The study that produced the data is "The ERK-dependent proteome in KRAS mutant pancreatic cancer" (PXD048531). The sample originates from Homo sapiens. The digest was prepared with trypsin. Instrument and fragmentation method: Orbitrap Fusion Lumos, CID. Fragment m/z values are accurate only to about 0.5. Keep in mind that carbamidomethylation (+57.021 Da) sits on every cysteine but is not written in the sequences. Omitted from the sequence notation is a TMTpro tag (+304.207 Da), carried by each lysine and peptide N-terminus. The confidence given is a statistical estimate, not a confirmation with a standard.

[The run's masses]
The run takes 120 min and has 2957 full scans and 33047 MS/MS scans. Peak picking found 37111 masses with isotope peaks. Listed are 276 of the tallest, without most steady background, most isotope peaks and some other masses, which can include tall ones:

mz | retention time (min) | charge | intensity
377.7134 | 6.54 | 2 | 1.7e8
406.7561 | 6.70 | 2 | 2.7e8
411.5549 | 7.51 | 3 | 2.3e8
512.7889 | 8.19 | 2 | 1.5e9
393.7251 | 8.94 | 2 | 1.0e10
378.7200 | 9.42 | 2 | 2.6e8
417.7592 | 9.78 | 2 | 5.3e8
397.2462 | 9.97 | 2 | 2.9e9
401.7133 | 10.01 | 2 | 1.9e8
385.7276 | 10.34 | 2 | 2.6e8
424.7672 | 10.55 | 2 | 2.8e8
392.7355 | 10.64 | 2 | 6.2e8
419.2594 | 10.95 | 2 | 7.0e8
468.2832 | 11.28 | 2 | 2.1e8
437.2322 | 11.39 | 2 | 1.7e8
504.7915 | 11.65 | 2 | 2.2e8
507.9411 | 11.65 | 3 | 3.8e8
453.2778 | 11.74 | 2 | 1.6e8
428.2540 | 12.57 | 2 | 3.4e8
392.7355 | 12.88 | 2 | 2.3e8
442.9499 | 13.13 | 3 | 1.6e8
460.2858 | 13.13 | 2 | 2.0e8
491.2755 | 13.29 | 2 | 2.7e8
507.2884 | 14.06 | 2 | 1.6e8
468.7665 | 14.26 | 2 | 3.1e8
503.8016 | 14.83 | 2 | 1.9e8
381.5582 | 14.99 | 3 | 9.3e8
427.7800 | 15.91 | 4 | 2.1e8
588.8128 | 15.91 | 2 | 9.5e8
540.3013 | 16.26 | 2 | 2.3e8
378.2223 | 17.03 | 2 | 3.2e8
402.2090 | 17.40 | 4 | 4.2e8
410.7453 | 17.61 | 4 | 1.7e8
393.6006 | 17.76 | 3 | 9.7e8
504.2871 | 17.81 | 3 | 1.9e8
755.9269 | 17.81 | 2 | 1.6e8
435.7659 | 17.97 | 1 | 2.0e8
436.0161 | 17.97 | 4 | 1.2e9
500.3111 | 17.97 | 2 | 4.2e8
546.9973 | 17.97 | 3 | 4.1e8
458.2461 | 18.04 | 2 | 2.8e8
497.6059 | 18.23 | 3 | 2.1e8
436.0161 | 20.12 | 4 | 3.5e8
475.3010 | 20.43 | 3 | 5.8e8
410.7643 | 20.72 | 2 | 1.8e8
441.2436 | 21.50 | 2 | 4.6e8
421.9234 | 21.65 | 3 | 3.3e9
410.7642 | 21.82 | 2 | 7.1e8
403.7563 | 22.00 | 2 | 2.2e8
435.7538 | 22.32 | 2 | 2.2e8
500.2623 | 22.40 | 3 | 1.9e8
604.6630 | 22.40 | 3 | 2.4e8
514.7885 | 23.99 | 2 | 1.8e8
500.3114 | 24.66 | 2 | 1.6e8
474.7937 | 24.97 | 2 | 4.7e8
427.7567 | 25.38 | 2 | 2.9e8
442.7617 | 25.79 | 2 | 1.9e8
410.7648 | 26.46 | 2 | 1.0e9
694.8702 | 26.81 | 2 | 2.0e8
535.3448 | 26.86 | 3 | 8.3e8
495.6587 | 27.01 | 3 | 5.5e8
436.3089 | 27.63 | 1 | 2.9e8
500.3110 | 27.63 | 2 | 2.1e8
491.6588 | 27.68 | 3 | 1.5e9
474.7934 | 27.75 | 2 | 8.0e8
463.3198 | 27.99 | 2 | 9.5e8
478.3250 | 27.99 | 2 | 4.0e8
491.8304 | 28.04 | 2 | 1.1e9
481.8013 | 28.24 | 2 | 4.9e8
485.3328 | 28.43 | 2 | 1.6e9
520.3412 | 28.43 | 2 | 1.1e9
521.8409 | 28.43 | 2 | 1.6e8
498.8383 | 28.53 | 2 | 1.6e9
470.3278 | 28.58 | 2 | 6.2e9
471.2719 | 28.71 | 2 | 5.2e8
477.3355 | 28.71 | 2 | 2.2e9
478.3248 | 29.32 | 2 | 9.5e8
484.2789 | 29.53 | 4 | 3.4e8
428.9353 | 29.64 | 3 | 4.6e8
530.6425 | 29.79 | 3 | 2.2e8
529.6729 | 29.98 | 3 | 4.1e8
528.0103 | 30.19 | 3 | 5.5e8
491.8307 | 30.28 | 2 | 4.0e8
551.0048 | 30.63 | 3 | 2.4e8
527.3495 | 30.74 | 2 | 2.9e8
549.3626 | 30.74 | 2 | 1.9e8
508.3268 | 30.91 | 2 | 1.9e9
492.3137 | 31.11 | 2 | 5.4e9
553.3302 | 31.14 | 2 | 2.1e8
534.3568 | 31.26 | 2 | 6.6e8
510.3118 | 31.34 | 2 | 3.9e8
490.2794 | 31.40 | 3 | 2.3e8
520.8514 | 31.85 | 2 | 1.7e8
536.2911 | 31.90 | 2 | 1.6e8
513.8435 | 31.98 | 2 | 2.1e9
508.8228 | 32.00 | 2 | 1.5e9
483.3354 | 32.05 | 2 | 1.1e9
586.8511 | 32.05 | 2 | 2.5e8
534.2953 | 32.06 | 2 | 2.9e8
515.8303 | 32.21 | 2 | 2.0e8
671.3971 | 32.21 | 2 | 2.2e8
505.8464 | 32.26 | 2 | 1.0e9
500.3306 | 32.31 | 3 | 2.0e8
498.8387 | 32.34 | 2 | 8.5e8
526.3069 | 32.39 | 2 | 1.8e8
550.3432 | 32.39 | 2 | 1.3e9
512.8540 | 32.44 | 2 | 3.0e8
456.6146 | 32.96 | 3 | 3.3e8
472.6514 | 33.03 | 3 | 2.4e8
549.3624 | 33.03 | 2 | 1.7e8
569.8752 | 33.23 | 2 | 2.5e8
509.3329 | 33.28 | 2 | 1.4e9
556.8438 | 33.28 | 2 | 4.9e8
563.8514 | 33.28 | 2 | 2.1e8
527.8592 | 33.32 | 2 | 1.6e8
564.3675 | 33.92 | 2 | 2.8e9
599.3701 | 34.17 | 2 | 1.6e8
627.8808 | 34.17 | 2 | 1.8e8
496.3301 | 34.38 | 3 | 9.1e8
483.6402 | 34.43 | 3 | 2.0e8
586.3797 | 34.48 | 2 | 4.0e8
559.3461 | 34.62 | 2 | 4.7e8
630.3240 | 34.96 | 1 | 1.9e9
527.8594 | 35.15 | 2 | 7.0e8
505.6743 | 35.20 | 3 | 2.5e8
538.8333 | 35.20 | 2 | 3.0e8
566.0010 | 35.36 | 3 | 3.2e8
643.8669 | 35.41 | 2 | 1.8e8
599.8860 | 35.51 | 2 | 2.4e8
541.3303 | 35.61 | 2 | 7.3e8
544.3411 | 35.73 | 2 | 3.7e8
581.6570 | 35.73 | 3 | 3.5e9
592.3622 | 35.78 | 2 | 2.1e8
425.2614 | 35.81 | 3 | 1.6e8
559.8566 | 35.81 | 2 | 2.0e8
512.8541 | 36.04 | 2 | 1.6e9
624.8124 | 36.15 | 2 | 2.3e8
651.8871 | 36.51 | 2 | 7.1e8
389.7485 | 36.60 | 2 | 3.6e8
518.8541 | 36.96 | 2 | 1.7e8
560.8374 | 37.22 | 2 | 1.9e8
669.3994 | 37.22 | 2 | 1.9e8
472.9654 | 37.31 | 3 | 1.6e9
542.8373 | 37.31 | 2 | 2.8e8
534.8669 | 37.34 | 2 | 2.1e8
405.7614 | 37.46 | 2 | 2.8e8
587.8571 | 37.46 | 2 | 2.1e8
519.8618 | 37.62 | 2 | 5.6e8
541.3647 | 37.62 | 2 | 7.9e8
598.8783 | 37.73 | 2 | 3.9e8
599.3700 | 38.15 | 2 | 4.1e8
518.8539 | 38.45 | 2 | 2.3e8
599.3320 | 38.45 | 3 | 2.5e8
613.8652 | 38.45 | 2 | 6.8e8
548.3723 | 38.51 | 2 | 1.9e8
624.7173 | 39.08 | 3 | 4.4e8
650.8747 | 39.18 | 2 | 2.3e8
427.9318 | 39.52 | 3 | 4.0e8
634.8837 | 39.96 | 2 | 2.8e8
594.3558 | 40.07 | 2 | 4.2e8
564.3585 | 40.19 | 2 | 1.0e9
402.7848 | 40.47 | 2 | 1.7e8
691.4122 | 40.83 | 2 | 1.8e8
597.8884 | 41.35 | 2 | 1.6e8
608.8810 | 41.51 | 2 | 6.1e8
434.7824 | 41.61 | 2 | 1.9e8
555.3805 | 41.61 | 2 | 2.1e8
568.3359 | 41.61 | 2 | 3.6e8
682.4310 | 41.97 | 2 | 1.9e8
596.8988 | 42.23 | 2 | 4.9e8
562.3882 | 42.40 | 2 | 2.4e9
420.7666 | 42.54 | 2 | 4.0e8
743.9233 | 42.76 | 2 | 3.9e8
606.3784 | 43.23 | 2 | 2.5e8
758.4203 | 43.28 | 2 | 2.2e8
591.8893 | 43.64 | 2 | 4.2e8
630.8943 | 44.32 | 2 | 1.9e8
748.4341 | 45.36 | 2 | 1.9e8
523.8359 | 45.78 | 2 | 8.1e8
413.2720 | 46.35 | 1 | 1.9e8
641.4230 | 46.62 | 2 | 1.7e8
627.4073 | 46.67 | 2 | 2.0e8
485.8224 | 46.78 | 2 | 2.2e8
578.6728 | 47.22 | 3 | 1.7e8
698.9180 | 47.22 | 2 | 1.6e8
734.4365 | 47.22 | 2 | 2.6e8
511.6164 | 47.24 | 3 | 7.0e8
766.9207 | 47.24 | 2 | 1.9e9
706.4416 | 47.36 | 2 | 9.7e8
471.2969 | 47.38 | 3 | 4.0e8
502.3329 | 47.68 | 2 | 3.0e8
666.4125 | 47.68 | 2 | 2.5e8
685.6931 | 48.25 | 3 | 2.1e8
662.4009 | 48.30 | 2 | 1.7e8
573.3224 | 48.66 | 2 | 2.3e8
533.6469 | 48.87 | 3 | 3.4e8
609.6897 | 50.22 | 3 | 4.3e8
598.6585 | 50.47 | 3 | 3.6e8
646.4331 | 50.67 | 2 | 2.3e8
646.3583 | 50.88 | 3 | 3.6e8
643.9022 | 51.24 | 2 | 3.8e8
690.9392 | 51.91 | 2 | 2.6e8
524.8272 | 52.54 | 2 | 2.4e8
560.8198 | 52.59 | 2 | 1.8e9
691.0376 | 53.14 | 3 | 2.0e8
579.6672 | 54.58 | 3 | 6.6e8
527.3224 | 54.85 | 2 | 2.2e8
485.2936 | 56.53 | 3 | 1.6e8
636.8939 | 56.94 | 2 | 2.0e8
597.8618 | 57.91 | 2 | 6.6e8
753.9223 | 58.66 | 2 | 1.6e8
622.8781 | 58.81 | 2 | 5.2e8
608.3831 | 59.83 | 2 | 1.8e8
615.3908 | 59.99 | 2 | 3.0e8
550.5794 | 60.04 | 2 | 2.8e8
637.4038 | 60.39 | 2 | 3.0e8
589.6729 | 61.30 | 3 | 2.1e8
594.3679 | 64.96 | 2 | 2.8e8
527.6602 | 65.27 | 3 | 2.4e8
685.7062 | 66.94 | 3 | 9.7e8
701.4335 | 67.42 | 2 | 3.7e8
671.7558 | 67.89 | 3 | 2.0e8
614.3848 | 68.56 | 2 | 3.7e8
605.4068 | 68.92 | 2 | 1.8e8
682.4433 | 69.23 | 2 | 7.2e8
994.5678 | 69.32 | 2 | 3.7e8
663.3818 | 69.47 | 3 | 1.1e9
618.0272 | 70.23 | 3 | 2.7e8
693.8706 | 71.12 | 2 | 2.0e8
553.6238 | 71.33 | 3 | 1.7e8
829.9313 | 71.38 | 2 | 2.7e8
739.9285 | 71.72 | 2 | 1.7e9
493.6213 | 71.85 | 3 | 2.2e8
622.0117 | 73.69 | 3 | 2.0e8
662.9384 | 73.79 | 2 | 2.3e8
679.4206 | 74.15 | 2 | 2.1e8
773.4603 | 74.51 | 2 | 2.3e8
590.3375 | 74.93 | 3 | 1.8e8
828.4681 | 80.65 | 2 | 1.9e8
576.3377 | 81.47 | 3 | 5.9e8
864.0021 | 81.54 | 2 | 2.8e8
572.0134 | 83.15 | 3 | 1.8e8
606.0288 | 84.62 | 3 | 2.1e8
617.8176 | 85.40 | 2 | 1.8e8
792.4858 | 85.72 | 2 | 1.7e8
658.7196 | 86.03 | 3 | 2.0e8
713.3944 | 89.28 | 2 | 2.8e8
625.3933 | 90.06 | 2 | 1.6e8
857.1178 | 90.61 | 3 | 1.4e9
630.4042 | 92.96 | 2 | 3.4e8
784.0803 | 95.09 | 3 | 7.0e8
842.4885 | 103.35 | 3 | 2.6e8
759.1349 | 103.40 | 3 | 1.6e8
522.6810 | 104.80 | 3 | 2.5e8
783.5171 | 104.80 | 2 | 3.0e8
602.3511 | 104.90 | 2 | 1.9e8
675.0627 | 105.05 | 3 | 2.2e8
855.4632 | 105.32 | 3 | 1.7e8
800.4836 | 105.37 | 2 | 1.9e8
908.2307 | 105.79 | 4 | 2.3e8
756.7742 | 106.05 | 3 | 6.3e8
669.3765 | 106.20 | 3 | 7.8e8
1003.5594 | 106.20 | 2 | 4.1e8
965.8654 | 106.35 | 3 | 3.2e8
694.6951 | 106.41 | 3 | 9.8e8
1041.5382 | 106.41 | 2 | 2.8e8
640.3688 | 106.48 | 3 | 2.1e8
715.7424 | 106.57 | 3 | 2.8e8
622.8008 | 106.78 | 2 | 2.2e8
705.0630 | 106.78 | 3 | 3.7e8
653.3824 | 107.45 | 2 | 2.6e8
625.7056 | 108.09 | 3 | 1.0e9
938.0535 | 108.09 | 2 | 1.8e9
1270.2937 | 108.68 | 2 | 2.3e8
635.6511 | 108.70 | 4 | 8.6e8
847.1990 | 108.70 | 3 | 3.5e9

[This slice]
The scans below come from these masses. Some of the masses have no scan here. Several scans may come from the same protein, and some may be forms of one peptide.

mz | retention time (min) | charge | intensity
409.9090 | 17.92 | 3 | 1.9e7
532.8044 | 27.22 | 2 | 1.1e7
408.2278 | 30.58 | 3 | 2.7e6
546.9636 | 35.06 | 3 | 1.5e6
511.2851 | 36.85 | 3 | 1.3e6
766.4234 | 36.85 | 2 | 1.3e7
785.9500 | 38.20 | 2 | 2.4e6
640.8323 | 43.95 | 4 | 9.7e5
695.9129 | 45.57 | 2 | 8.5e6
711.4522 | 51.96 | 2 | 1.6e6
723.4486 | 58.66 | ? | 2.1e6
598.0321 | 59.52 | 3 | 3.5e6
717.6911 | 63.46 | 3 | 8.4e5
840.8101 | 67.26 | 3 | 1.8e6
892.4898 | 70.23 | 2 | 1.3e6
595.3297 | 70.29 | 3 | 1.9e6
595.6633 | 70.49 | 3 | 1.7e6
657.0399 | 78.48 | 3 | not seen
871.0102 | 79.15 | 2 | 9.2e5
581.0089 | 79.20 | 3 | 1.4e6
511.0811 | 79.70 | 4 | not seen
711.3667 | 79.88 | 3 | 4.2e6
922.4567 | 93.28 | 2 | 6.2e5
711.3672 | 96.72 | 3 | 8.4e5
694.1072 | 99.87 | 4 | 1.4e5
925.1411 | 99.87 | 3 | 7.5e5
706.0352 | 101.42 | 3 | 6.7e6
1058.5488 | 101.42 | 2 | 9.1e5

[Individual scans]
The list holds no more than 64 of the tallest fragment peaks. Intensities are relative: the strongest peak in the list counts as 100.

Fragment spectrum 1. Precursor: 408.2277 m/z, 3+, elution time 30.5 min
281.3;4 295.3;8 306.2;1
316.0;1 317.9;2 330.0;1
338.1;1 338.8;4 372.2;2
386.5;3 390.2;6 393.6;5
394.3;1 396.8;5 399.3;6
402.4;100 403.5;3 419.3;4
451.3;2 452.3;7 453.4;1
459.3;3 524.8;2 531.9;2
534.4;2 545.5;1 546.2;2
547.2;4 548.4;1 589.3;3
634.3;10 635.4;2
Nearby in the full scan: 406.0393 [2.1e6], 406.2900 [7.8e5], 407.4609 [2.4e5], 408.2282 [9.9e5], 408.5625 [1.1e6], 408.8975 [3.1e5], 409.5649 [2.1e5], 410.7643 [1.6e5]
Interpretation: FHSQLMR - 99%
Interpreted peaks:
m/z 295.3: b2^2+
m/z 386.5: y6^2+
m/z 402.4: precursor-H2O^3+
m/z 419.3: y3
m/z 452.3: b1
m/z 453.4: b1 isotope
m/z 459.3: b5^2+
m/z 547.2: y4
m/z 548.4: y4 isotope
m/z 589.3: b2
m/z 634.3: y5
m/z 635.4: y5 isotope

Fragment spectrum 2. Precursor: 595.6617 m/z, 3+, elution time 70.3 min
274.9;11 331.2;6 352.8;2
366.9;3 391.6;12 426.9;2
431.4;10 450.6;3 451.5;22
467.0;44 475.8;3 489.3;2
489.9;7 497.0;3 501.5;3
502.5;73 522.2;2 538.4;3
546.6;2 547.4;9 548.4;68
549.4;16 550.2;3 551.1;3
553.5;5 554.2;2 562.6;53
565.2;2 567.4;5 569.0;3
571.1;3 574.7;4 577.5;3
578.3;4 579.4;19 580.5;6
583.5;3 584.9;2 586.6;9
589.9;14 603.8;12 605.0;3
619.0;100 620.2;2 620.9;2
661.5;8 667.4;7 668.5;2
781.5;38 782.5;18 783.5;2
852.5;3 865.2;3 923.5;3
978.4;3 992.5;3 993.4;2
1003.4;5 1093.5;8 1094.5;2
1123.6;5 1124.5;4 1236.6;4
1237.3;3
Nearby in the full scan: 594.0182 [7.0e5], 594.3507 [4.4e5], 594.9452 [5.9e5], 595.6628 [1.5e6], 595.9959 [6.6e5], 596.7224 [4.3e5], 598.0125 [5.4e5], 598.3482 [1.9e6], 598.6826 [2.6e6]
Interpretation: GLDCDIDIQK - 75%
Interpreted peaks:
m/z 451.5: y1
m/z 489.9: b6^2+
m/z 547.4: b7^2+
m/z 579.4: y2
m/z 580.5: y2 isotope
m/z 603.8: b8^2+
m/z 978.4: b6
m/z 1093.5: b7
m/z 1094.5: b7 isotope

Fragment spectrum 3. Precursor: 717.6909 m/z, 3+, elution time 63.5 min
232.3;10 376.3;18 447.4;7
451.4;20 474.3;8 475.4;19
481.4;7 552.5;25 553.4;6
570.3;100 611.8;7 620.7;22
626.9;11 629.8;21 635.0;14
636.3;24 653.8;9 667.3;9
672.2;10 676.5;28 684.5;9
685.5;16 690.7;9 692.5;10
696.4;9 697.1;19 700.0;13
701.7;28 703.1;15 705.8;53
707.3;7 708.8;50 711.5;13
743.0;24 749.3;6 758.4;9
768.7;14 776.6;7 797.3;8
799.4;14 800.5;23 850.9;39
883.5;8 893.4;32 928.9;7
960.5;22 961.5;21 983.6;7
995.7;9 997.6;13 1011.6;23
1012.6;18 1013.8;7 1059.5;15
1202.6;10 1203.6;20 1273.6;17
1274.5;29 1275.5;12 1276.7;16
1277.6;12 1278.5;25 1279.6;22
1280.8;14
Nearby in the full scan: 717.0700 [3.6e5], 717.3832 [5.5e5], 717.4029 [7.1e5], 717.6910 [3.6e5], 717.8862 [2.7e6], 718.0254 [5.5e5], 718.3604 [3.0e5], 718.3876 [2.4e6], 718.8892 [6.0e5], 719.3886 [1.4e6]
Interpretation: AM(ox)LPCPDYDTDTK - 99%
Interpreted peaks:
m/z 376.3: b1
m/z 447.4: b5^2+
m/z 451.4: y1
m/z 552.5: y2
m/z 629.8: y8^2+
m/z 635.0: b8^2+
m/z 636.3: b3
m/z 667.3: y3
m/z 692.5: b9^2+
m/z 743.0: b10^2+
m/z 758.4: y10^2+
m/z 800.5: b11^2+
m/z 850.9: b12^2+
m/z 883.5: y5
m/z 893.4: b5

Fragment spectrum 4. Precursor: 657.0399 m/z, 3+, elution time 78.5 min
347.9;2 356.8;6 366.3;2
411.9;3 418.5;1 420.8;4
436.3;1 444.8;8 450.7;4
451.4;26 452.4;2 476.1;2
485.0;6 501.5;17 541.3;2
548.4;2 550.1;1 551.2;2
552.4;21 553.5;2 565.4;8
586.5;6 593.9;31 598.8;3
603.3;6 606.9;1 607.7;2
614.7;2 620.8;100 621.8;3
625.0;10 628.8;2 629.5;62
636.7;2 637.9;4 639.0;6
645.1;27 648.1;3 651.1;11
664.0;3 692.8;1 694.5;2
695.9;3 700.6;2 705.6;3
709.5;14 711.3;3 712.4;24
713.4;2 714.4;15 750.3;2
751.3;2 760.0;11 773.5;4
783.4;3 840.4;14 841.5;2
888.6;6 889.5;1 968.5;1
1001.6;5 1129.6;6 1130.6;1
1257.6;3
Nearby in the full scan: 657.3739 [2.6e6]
Interpretation: INLQDLQGACTK - 99%
Interpreted peaks:
m/z 356.8: y3^2+
m/z 420.8: y5^2+
m/z 451.4: y1
m/z 452.4: y1 isotope
m/z 485.0: y6^2+
m/z 501.5: b6^2+
m/z 552.4: y2
m/z 553.5: y2 isotope
m/z 565.4: b7^2+
m/z 593.9: b8^2+
m/z 598.8: y8^2+
m/z 620.8: b9-H2O^2+
m/z 629.5: b9^2+
m/z 651.1: precursor-H2O^3+
m/z 709.5: b10^2+
m/z 712.4: y3
m/z 713.4: y3 isotope
m/z 760.0: b11^2+
m/z 773.5: b4
m/z 783.4: y4
m/z 840.4: y5
m/z 841.5: y5 isotope
m/z 888.6: b5
m/z 889.5: b5 isotope
m/z 968.5: y6
m/z 1001.6: b6
m/z 1129.6: b7
m/z 1130.6: b7 isotope
m/z 1257.6: b9

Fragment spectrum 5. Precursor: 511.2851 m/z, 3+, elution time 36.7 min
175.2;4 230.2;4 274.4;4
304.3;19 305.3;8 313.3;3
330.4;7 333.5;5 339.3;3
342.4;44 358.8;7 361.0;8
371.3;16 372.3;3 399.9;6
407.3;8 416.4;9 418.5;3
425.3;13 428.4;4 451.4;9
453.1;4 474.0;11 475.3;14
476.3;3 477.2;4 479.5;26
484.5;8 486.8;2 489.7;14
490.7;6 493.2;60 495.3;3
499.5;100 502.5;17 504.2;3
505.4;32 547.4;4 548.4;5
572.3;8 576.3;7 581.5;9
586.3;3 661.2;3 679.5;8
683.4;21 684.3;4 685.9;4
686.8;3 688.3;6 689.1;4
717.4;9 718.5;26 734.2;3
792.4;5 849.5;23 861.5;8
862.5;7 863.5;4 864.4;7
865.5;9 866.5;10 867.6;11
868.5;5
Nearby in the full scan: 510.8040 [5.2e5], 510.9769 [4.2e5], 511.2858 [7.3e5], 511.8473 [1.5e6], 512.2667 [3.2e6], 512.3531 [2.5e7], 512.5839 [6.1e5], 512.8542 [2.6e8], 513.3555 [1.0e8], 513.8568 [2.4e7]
Interpretation: ALSTGDPSQPVR - 99%
Interpreted peaks:
m/z 175.2: y1
m/z 342.4: y6^2+
m/z 371.3: y3
m/z 372.3: y3 isotope
m/z 399.9: y7^2+
m/z 416.4: b6-H2O^2+
m/z 425.3: b6^2+
m/z 428.4: y8^2+
m/z 474.0: b7^2+
m/z 499.5: y4
m/z 505.4: precursor-H2O^3+
m/z 548.4: a3
m/z 572.3: b9-H2O^2+
m/z 576.3: b3
m/z 581.5: b9^2+
m/z 586.3: y5
m/z 679.5: b11^2+
m/z 683.4: y6
m/z 684.3: y6 isotope
m/z 849.5: b6

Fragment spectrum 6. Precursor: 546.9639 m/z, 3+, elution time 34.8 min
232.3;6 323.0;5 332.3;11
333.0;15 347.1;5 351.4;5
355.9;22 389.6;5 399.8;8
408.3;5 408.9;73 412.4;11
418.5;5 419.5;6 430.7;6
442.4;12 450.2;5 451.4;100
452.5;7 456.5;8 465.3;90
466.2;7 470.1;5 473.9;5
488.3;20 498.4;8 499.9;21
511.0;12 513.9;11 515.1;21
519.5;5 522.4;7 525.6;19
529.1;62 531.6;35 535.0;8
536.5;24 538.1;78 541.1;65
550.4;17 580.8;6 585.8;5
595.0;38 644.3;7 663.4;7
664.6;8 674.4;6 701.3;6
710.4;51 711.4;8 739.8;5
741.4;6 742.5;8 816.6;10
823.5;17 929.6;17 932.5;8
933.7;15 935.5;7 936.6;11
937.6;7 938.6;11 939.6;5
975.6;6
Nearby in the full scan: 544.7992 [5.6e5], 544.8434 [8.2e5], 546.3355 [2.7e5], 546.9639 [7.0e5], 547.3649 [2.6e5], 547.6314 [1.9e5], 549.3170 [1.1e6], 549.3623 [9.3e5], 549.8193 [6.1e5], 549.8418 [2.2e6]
Interpretation: HSDGN(deam)LCVK - 98%
Interpreted peaks:
m/z 351.4: b4^2+
m/z 355.9: y3^2+
m/z 408.9: b5^2+
m/z 412.4: y4^2+
m/z 442.4: b1
m/z 451.4: y1
m/z 452.5: y1 isotope
m/z 456.5: b6-H2O^2+
m/z 465.3: b6^2+
m/z 498.4: y6^2+
m/z 536.5: b7-H2O^2+
m/z 541.1: precursor-H2O^3+
m/z 550.4: y2
m/z 595.0: b8^2+
m/z 644.3: b3
m/z 701.3: b4
m/z 710.4: y3
m/z 711.4: y3 isotope
m/z 816.6: b5
m/z 823.5: y4
m/z 929.6: b6
m/z 938.6: y5
m/z 939.6: y5 isotope

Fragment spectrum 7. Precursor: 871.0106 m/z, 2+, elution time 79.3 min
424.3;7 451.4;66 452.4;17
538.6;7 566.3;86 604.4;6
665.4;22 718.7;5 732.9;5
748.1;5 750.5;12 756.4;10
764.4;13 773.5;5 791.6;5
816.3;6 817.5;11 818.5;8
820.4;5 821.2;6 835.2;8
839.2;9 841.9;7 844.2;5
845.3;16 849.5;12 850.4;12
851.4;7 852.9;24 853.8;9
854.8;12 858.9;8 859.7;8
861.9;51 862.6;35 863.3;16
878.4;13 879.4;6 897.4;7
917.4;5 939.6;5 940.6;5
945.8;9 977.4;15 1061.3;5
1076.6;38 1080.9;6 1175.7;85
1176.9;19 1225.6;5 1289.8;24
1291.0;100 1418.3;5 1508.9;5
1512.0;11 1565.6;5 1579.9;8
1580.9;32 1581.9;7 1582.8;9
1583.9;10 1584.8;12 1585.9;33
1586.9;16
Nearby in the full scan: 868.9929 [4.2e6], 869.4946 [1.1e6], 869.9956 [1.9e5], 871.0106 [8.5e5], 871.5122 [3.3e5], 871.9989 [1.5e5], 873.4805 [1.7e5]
Interpretation: FNPSLNVVDK - 99%
Interpreted peaks:
m/z 424.3: a1
m/z 451.4: y1
m/z 566.3: y2 or b2
m/z 665.4: y3
m/z 750.5: b4
m/z 764.4: y4
m/z 845.3: b5-H2O
m/z 861.9: precursor-H2O^2+
m/z 878.4: y5
m/z 879.4: y5 isotope
m/z 977.4: b6
m/z 1076.6: b7
m/z 1175.7: y8
m/z 1176.9: y8 isotope
m/z 1289.8: y9
m/z 1291.0: b9

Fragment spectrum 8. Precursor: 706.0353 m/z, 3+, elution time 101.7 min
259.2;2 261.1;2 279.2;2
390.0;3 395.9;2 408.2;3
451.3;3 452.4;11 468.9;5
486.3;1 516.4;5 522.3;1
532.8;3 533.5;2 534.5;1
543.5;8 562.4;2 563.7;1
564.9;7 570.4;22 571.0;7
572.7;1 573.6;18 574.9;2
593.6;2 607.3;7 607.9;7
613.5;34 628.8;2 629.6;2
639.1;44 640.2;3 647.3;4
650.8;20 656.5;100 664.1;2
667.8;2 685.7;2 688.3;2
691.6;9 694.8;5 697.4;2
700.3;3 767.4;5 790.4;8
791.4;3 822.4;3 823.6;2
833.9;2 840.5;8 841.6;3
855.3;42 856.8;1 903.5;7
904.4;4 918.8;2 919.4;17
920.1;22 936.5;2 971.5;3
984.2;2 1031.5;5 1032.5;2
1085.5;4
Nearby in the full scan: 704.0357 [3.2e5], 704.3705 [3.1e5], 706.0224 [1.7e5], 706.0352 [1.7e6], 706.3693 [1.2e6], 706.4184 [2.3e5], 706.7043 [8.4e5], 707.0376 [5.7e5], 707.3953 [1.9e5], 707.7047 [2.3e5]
Interpretation: LQDEIQNMKEEM - 99%
Interpreted peaks:
m/z 261.1: y2-H2O
m/z 279.2: y2
m/z 408.2: y3
m/z 452.4: b5^2+
m/z 516.4: b6^2+
m/z 543.5: y6^2+
m/z 573.6: b7^2+
m/z 607.3: y7^2+
m/z 639.1: b8^2+
m/z 790.4: b4
m/z 791.4: b4 isotope
m/z 822.4: y4-H2O
m/z 823.6: y4-H2O isotope
m/z 840.5: y4
m/z 841.6: y4 isotope
m/z 855.3: b9^2+
m/z 903.5: b5
m/z 904.4: b5 isotope
m/z 919.4: b10^2+
m/z 971.5: y5
m/z 1031.5: b6
m/z 1032.5: b6 isotope
m/z 1085.5: y6

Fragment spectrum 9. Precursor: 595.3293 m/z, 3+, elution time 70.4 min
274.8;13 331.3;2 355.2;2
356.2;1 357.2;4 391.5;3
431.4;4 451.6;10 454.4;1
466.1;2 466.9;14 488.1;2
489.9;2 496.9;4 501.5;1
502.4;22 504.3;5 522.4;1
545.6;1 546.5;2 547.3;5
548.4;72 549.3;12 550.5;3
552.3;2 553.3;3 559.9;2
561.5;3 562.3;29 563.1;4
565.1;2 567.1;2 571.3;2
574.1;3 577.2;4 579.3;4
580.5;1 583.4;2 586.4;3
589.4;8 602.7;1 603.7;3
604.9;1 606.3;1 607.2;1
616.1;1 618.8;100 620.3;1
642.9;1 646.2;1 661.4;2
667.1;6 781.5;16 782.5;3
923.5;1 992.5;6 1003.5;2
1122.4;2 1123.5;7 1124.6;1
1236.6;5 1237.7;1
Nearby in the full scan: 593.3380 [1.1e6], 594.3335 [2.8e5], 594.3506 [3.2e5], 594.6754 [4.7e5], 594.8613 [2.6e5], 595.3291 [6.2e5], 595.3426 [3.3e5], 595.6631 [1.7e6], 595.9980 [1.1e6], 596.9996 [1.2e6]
Interpretation: LQDDSEMLPK - 99%
Interpreted peaks:
m/z 274.8: y2^2+
m/z 496.9: b6^2+
m/z 548.4: y2
m/z 549.3: y2 isotope
m/z 562.3: y7^2+ or b7^2+
m/z 589.4: precursor-H2O^3+
m/z 618.8: b8^2+
m/z 992.5: b6
m/z 1123.5: b7
m/z 1124.6: b7 isotope
m/z 1236.6: b8
m/z 1237.7: b8 isotope

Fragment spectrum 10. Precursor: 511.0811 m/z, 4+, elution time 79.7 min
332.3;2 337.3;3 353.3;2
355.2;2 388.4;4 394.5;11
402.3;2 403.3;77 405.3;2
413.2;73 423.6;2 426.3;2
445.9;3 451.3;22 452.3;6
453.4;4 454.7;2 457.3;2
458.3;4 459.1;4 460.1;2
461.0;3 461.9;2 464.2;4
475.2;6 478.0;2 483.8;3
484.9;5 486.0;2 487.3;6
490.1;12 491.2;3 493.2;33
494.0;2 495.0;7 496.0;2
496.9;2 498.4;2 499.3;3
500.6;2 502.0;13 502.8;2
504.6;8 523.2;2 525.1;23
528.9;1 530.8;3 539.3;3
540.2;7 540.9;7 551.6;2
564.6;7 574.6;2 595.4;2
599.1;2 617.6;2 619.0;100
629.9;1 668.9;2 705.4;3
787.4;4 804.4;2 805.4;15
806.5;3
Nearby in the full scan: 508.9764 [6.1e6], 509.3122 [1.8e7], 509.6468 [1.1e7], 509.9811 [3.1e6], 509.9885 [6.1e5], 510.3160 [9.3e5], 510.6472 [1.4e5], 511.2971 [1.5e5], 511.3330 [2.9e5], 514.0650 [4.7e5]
Interpretation: GLVMVKPGSIK - 99%
Interpreted peaks:
m/z 403.3: y5^2+
m/z 413.2: y6^3+ or b6^3+
m/z 451.3: y1
m/z 452.3: y1 isotope
m/z 475.2: b2
m/z 490.1: y8^3+
m/z 619.0: b6^2+
m/z 705.4: b4
m/z 805.4: y5
m/z 806.5: y5 isotope

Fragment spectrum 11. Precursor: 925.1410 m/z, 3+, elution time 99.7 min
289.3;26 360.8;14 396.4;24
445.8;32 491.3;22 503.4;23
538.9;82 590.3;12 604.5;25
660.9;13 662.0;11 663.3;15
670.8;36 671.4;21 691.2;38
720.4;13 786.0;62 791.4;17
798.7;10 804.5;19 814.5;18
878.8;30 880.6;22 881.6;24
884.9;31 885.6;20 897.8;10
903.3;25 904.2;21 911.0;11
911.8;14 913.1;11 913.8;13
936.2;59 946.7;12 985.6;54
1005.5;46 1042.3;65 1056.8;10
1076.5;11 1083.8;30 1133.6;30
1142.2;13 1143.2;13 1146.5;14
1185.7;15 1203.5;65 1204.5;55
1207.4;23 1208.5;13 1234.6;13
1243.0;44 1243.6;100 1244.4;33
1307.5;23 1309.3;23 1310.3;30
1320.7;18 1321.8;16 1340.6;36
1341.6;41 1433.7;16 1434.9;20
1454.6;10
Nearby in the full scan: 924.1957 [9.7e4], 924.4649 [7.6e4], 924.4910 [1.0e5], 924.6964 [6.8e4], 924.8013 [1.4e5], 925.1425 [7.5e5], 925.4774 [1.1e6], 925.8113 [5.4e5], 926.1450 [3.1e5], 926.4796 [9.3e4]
Interpretation: GTAEGAVDAMLLHGQDVITVSN(deam)GGR - 98%
Interpreted peaks:
m/z 289.3: y3
m/z 445.8: b7^2+
m/z 491.3: y5
m/z 538.9: b9^2+
m/z 590.3: y6
m/z 663.3: b4
m/z 670.8: y13^2+
m/z 691.2: y7
m/z 720.4: b5
m/z 786.0: b13^2+
m/z 791.4: b6
m/z 804.5: y8
m/z 814.5: b14^2+
m/z 878.8: b15^2+
m/z 884.9: y17^2+
m/z 903.3: y9
m/z 936.2: b16^2+
m/z 985.6: b17^2+
m/z 1005.5: b8
m/z 1042.3: b18^2+
m/z 1076.5: b9
m/z 1083.8: b19-H2O^2+
m/z 1142.2: b20^2+
m/z 1146.5: y11
m/z 1185.7: b21^2+
m/z 1203.5: y12
m/z 1204.5: y12 isotope
m/z 1207.4: b10
m/z 1208.5: b10 isotope
m/z 1243.0: b22^2+
m/z 1320.7: b11
m/z 1321.8: b11 isotope
m/z 1340.6: y13
m/z 1433.7: b12

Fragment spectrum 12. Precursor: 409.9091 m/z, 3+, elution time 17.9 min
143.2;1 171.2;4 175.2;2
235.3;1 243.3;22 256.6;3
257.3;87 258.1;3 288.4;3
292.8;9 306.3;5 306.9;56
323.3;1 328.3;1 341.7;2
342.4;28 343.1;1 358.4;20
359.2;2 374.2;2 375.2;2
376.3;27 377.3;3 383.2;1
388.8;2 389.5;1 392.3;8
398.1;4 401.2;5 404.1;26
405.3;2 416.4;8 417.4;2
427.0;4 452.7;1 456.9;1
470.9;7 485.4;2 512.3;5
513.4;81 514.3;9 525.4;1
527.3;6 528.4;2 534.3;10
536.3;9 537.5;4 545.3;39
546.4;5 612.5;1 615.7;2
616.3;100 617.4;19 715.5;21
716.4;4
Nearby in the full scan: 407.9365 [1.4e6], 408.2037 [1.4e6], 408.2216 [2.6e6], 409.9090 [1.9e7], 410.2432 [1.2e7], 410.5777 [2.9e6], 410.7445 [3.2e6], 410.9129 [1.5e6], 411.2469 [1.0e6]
Interpretation: no confident match

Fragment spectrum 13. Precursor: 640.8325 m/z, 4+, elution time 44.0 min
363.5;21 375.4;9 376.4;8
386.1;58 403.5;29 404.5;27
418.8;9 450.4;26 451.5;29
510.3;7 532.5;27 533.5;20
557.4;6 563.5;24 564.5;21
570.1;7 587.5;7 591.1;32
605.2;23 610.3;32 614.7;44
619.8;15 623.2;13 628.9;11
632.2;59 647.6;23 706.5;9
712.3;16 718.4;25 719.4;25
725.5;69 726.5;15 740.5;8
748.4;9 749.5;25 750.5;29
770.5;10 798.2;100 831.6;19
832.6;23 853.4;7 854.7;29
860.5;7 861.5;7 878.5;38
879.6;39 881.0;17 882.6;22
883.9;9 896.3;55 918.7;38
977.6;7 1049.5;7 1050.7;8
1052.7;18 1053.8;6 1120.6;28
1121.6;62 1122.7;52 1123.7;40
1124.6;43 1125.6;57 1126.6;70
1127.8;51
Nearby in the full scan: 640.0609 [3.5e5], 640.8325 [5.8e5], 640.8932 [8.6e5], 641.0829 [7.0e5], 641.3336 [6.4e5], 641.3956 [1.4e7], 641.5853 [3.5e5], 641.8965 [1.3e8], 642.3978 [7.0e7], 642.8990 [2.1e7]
Interpretation: PRPDPSPEIEGDLQPATHGSR - 99%
Interpreted peaks:
m/z 386.1: b4^2+
m/z 557.4: y5
m/z 570.1: y11^2+
m/z 591.1: b8^2+
m/z 647.6: b9^2+
m/z 712.3: b10^2+
m/z 725.5: y7
m/z 726.5: y7 isotope
m/z 740.5: b11^2+
m/z 748.4: b18^3+
m/z 770.5: b4
m/z 798.2: b12^2+
m/z 853.4: y8
m/z 854.7: b13^2+
m/z 896.3: y17^2+
m/z 918.7: b14^2+
m/z 1121.6: b18^2+

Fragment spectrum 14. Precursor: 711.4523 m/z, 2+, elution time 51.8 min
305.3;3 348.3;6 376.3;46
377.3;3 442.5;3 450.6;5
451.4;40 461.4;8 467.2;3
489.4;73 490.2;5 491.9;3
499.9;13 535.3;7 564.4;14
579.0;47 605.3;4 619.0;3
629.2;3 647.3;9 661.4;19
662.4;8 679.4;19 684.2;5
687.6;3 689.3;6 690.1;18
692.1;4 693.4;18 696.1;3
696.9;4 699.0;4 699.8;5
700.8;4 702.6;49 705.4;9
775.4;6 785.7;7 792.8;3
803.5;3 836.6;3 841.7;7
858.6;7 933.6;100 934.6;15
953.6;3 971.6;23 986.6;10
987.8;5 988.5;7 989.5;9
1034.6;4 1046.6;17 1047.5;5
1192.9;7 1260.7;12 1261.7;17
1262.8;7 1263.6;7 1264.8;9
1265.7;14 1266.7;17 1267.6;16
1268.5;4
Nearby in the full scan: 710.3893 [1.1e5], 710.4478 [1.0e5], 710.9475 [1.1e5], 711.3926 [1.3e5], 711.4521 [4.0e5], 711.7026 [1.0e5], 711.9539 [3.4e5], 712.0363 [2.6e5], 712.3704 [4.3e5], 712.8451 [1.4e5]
Interpretation: ALPQGSIK - 90%
Interpreted peaks:
m/z 348.3: a1
m/z 376.3: b1
m/z 377.3: b1 isotope
m/z 451.4: y1
m/z 461.4: a2
m/z 489.4: b2
m/z 564.4: y2
m/z 702.6: precursor-H2O^2+
m/z 836.6: y5
m/z 858.6: b6
m/z 933.6: y6
m/z 934.6: y6 isotope
m/z 953.6: b7-H2O
m/z 971.6: b7
m/z 1046.6: y7
m/z 1047.5: y7 isotope

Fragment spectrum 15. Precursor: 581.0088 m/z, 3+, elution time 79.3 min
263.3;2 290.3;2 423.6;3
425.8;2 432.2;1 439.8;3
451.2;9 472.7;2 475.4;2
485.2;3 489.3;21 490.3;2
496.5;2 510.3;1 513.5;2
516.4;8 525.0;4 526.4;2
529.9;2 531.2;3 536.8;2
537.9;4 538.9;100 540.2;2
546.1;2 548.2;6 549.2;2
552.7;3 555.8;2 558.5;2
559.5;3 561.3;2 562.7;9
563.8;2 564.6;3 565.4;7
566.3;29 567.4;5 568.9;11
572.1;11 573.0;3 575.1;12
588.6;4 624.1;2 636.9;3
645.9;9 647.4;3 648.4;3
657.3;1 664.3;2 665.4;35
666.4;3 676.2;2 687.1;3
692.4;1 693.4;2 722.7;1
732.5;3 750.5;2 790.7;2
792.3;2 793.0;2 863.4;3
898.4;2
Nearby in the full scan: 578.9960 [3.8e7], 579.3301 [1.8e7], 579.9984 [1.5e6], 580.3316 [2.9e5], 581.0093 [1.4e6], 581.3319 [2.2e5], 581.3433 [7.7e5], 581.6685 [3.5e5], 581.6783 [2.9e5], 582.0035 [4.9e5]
The same neutral mass as scan 7, in a different charge state and at about the same time. The peaks in common include that scan's b4, y1 and y3.
Interpretation: FNPSLNVVDK - 99%
Interpreted peaks:
m/z 439.8: y5^2+
m/z 451.2: y1
m/z 489.3: b6^2+
m/z 538.9: b7^2+
m/z 566.3: y2 or b2
m/z 575.1: precursor-H2O^3+
m/z 647.4: y3-H2O
m/z 648.4: y3-NH3
m/z 665.4: y3
m/z 666.4: y3 isotope
m/z 750.5: b4
m/z 863.4: b5

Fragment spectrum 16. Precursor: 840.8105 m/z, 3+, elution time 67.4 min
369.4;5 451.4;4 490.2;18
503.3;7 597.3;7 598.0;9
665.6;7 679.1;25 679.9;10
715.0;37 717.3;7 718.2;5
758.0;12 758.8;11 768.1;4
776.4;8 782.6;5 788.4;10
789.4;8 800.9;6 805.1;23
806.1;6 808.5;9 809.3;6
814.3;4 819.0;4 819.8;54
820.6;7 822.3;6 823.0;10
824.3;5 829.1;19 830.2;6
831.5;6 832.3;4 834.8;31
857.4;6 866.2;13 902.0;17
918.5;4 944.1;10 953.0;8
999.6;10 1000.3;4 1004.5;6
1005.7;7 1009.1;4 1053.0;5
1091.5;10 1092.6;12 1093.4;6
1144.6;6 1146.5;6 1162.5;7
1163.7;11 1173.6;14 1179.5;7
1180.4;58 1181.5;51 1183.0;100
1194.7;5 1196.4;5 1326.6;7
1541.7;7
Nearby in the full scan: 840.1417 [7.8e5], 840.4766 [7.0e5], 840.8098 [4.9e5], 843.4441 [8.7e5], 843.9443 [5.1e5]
Interpretation: KLQSQYASSEATISQLR via the M+2 peak - 50%; or KLQSQ(deam)YASSEATISQLR via the M+1 peak - 30%; or KLQ(deam)SQYASSEATISQLR via the M+1 peak - 15%
Interpreted peaks for the leading candidate:
m/z 369.4: b1^2+
m/z 490.2: b3^2+
m/z 503.3: y4
m/z 597.3: b5^2+
m/z 679.1: b6^2+
m/z 717.3: y6
m/z 758.0: b8^2+
m/z 788.4: y7
m/z 866.2: b10^2+
m/z 999.6: b13-H2O^2+
m/z 1004.5: y9
m/z 1091.5: y10
m/z 1144.6: y11-H2O
m/z 1162.5: y11
m/z 1163.7: b16-H2O^2+

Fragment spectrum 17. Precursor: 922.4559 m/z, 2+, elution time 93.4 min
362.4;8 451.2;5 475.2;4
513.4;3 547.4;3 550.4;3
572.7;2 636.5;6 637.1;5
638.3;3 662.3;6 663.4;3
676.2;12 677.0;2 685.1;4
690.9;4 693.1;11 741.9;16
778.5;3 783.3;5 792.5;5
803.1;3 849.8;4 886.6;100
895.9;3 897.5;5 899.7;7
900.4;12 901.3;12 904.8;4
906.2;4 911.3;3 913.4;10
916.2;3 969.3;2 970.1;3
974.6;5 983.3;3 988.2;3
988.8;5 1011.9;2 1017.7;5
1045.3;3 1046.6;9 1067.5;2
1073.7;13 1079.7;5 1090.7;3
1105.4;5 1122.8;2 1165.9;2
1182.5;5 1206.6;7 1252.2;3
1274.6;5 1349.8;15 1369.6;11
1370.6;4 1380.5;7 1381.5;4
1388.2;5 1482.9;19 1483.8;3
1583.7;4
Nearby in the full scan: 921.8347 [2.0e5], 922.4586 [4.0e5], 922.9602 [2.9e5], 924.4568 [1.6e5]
Interpretation: ELDPTNMTYITNQ - 99%
Interpreted peaks:
m/z 362.4: y3
m/z 475.2: y4
m/z 547.4: b2
m/z 662.3: b3
m/z 663.4: b3 isotope
m/z 913.4: precursor-H2O^2+
m/z 974.6: b6
m/z 1067.5: y9-H2O
m/z 1105.4: b7
m/z 1182.5: y10
m/z 1206.6: b8
m/z 1369.6: b9
m/z 1370.6: b9 isotope
m/z 1482.9: b10
m/z 1483.8: b10 isotope
m/z 1583.7: b11

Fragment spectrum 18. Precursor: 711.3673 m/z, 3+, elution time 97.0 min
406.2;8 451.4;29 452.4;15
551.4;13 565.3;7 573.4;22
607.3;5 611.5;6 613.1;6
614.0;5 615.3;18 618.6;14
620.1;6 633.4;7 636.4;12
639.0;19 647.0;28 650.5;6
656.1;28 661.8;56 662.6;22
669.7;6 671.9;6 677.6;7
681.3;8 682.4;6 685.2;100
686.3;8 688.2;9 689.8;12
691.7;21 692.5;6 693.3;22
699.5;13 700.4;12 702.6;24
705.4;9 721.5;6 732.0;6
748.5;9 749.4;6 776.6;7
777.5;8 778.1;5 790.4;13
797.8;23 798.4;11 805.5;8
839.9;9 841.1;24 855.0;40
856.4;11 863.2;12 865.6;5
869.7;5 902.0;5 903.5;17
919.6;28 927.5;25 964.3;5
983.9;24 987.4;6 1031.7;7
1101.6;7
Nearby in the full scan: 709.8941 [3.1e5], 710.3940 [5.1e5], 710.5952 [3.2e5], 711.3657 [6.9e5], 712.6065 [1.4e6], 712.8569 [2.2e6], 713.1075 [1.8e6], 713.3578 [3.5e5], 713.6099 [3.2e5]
Against scan 8, this peptide measures about 16.00 Da heavier. The peaks in common include scan 8's b4, b5, b6, b7^2+, b8^2+, b9^2+ and b10^2+. Moved by the same mass, divided by the ion's charge: that scan's y4 to 856.4, y5 to 987.4, y6 to 1101.6, y6^2+ to 551.4, y7^2+ to 615.3.
Interpretation: LQDEIQNMKEEM(ox) - 98%
Interpreted peaks:
m/z 406.2: y3-H2O
m/z 551.4: y6^2+
m/z 573.4: b7^2+
m/z 615.3: y7^2+
m/z 633.4: a3
m/z 639.0: b8^2+
m/z 671.9: y8^2+
m/z 705.4: precursor-H2O^3+
m/z 790.4: b4
m/z 855.0: b9^2+
m/z 856.4: y4
m/z 903.5: b5
m/z 919.6: b10^2+
m/z 983.9: b11^2+
m/z 987.4: y5
m/z 1031.7: b6
m/z 1101.6: y6

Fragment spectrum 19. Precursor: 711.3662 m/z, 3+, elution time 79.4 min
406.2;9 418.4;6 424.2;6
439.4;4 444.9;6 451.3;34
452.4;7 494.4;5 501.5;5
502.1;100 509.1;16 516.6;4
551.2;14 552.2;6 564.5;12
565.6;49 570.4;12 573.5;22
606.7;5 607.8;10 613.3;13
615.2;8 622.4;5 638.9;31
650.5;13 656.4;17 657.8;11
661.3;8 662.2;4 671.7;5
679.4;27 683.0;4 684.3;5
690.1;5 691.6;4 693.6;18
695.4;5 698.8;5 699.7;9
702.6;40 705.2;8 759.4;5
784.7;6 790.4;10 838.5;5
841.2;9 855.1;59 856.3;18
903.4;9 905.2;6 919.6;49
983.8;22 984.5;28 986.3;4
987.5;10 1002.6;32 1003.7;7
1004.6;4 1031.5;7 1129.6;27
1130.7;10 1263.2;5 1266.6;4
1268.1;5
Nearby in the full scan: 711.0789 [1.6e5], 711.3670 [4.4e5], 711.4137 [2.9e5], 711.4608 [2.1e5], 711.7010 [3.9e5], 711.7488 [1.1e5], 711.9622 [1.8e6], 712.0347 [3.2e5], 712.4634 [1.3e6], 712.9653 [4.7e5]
Same precursor as scan 18, but 18 min earlier. The peaks in common include scan 18's b6, b7^2+, b8^2+, b9^2+, b10^2+, y5, y6^2+ and y7^2+.
Interpretation: LQDEIQNMKEEM(ox) - 99%
Interpreted peaks:
m/z 406.2: y3-H2O
m/z 418.4: b1
m/z 424.2: y3
m/z 494.4: y5^2+
m/z 551.2: y6^2+
m/z 564.5: b7-H2O^2+
m/z 573.5: b7^2+
m/z 615.2: y7^2+
m/z 638.9: b8^2+
m/z 661.3: b3
m/z 790.4: b4
m/z 838.5: y4-H2O
m/z 855.1: b9^2+
m/z 903.4: b5
m/z 919.6: b10^2+
m/z 984.5: b11^2+
m/z 987.5: y5
m/z 1031.5: b6

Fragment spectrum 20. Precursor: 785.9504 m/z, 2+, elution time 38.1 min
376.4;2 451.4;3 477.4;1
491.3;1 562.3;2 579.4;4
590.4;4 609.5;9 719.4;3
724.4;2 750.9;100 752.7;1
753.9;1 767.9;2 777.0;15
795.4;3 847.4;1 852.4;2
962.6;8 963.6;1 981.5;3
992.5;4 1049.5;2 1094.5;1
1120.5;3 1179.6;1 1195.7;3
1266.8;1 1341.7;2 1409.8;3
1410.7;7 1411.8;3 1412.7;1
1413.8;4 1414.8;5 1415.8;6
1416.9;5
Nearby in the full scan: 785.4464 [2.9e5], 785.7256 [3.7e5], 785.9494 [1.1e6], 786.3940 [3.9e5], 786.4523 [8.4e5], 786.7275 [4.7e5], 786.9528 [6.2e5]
Interpretation: ATLEQDSAK - 99%
Interpreted peaks:
m/z 451.4: y1
m/z 477.4: b2
m/z 562.3: a3
m/z 590.4: b3
m/z 609.5: y3
m/z 719.4: b4
m/z 777.0: precursor-H2O^2+
m/z 852.4: y5
m/z 962.6: b6
m/z 981.5: y6
m/z 1120.5: b8
m/z 1195.7: y8

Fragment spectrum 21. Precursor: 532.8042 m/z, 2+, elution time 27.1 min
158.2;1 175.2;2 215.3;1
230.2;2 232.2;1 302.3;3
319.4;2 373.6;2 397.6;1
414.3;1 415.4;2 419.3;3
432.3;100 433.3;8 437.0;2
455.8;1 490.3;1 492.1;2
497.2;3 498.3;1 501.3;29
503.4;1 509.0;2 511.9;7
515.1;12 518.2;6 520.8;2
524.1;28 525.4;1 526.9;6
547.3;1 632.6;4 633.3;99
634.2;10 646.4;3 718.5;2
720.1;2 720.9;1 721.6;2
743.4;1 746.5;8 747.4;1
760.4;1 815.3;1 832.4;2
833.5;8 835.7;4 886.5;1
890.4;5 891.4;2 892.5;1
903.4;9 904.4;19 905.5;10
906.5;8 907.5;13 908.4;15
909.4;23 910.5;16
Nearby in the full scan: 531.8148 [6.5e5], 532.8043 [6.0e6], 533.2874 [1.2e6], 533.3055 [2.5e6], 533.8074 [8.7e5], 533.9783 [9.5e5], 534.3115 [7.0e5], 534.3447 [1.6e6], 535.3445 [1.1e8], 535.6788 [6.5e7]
Interpretation: NVDLSGR - 99%
Interpreted peaks:
m/z 175.2: y1
m/z 302.3: y3-NH3
m/z 419.3: b1
m/z 432.3: y4
m/z 433.3: y4 isotope
m/z 501.3: b2-NH3
m/z 518.2: b2
m/z 524.1: precursor-H2O^2+
m/z 633.3: b3
m/z 634.2: b3 isotope
m/z 646.4: y6
m/z 718.5: a4
m/z 746.5: b4
m/z 747.4: b4 isotope
m/z 833.5: b5
m/z 890.4: b6
m/z 891.4: b6 isotope

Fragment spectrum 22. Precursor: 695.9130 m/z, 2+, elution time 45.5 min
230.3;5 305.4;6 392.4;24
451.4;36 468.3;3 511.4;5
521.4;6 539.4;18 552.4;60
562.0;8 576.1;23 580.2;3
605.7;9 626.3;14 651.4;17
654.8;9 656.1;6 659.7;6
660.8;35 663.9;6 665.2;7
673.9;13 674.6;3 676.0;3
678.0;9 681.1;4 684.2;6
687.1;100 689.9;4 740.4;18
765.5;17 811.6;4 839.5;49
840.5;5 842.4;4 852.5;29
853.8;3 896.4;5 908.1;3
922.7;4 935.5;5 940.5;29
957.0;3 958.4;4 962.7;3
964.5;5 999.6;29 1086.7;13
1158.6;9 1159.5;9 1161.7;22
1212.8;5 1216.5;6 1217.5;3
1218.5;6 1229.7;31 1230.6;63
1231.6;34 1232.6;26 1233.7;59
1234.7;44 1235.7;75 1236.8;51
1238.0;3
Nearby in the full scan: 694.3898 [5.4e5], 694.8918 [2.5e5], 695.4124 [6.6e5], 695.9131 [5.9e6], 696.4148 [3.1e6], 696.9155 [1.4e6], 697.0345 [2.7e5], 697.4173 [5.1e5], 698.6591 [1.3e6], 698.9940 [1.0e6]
Interpretation: SFSNVTK - 99%
Interpreted peaks:
m/z 392.4: b1
m/z 451.4: y1
m/z 511.4: a2
m/z 521.4: b2-H2O
m/z 539.4: b2
m/z 552.4: y2
m/z 626.3: b3
m/z 651.4: y3
m/z 687.1: precursor-H2O^2+
m/z 740.4: b4
m/z 765.5: y4
m/z 839.5: b5
m/z 840.5: b5 isotope
m/z 852.5: y5
m/z 940.5: b6
m/z 999.6: y6

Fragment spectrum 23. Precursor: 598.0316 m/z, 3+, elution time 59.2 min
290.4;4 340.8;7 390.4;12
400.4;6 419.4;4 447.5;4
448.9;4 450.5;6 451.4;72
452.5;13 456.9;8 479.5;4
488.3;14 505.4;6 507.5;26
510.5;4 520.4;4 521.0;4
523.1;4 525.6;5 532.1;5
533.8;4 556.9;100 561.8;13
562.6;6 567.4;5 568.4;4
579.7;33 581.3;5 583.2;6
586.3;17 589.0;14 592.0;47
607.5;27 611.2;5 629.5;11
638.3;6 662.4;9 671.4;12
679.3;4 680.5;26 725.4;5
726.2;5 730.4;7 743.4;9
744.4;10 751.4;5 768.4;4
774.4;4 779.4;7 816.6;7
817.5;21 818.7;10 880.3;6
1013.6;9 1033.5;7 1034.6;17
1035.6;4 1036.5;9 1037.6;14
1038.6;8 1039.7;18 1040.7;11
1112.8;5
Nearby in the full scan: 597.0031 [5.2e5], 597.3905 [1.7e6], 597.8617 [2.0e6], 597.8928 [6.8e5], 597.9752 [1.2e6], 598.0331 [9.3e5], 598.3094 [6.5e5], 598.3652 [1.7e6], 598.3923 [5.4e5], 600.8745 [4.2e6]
Interpretation: NPITSPVVTQK - 99%
Interpreted peaks:
m/z 290.4: y2^2+
m/z 340.8: y3^2+
m/z 390.4: y4^2+
m/z 419.4: b1
m/z 451.4: y1
m/z 452.5: y1 isotope
m/z 488.3: y6^2+ or a2
m/z 507.5: b7^2+
m/z 532.1: y7^2+
m/z 556.9: b8^2+
m/z 579.7: y2
m/z 592.0: precursor-H2O^3+
m/z 607.5: b9^2+
m/z 629.5: b3
m/z 662.4: b10-H2O^2+ or y3-H2O
m/z 671.4: b10^2+
m/z 680.5: y3
m/z 730.4: b4
m/z 817.5: b5
m/z 818.7: b5 isotope
m/z 1013.6: b7
m/z 1112.8: b8

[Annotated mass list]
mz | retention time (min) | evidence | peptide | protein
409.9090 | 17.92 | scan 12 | no label | -
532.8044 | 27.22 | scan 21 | NVDLSGR | NBN
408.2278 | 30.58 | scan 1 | FHSQLMR | SRP9
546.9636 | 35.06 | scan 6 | HSDGN(deam)LCVK | SRP9
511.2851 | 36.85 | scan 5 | ALSTGDPSQPVR | ITPA
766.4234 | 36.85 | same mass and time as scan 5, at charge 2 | ALSTGDPSQPVR | ITPA
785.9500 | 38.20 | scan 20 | ATLEQDSAK | EEA1
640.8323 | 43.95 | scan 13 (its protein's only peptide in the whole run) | PRPDPSPEIEGDLQPATHGSR | NDUFA8 (rests on one peptide)
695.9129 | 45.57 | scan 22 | SFSNVTK | ASCC3
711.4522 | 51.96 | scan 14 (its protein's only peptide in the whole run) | ALPQGSIK | MYO19 (rests on one peptide)
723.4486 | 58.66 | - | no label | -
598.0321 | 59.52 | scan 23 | NPITSPVVTQK | HMGCR
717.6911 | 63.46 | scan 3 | AM(ox)LPCPDYDTDTK | ASCC3
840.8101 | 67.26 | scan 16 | KLQSQYASSEATISQLR via the M+2 peak (uncertain) | EEA1
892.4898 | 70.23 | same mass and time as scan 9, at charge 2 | LQDDSEMLPK | NBN
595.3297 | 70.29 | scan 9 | LQDDSEMLPK | NBN
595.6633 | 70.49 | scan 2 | GLDCDIDIQK (uncertain) | -
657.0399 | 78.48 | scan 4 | INLQDLQGACTK | HMGCR
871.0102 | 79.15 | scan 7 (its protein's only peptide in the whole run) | FNPSLNVVDK | ZDHHC13 (rests on one peptide)
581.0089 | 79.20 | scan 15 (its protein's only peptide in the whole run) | FNPSLNVVDK | ZDHHC13 (rests on one peptide)
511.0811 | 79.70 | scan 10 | GLVMVKPGSIK | TUFM
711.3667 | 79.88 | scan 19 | LQDEIQNMKEEM(ox) | VIM
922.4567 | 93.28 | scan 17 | ELDPTNMTYITNQ | STIP1
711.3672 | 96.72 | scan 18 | LQDEIQNMKEEM(ox) | VIM
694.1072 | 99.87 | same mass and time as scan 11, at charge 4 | GTAEGAVDAMLLHGQDVITVSN(deam)GGR | EMC1
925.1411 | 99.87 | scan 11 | GTAEGAVDAMLLHGQDVITVSN(deam)GGR | EMC1
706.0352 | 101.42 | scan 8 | LQDEIQNMKEEM | VIM
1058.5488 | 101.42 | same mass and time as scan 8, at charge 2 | LQDEIQNMKEEM | VIM

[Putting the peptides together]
- Scans 1 and 6: 2 peptides of Signal recognition particle 9 kDa protein (SRP9, P49458). These scans cover residues 33-41 and 65-71 of its 86 residues.
- Scans 3 and 22: 2 peptides of Activating signal cointegrator 1 complex subunit 3 (ASCC3, Q8N3C0). These scans cover residues 12-18 and 1902-1914 of its 2202 residues.
- Scans 4 and 23: 2 peptides of 3-hydroxy-3-methylglutaryl-coenzyme A reductase (HMGCR, P04035). These scans cover residues 352-362 and 874-885 of its 888 residues.
- Scans 9 and 21: 2 peptides of Nibrin (NBN, O60934). These scans cover residues 209-215 and 643-652 of its 754 residues.
- Scans 16 and 20: 2 peptides of Early endosome antigen 1 (EEA1, Q15075). These scans cover residues 257-273 and 1085-1093 of its 1411 residues.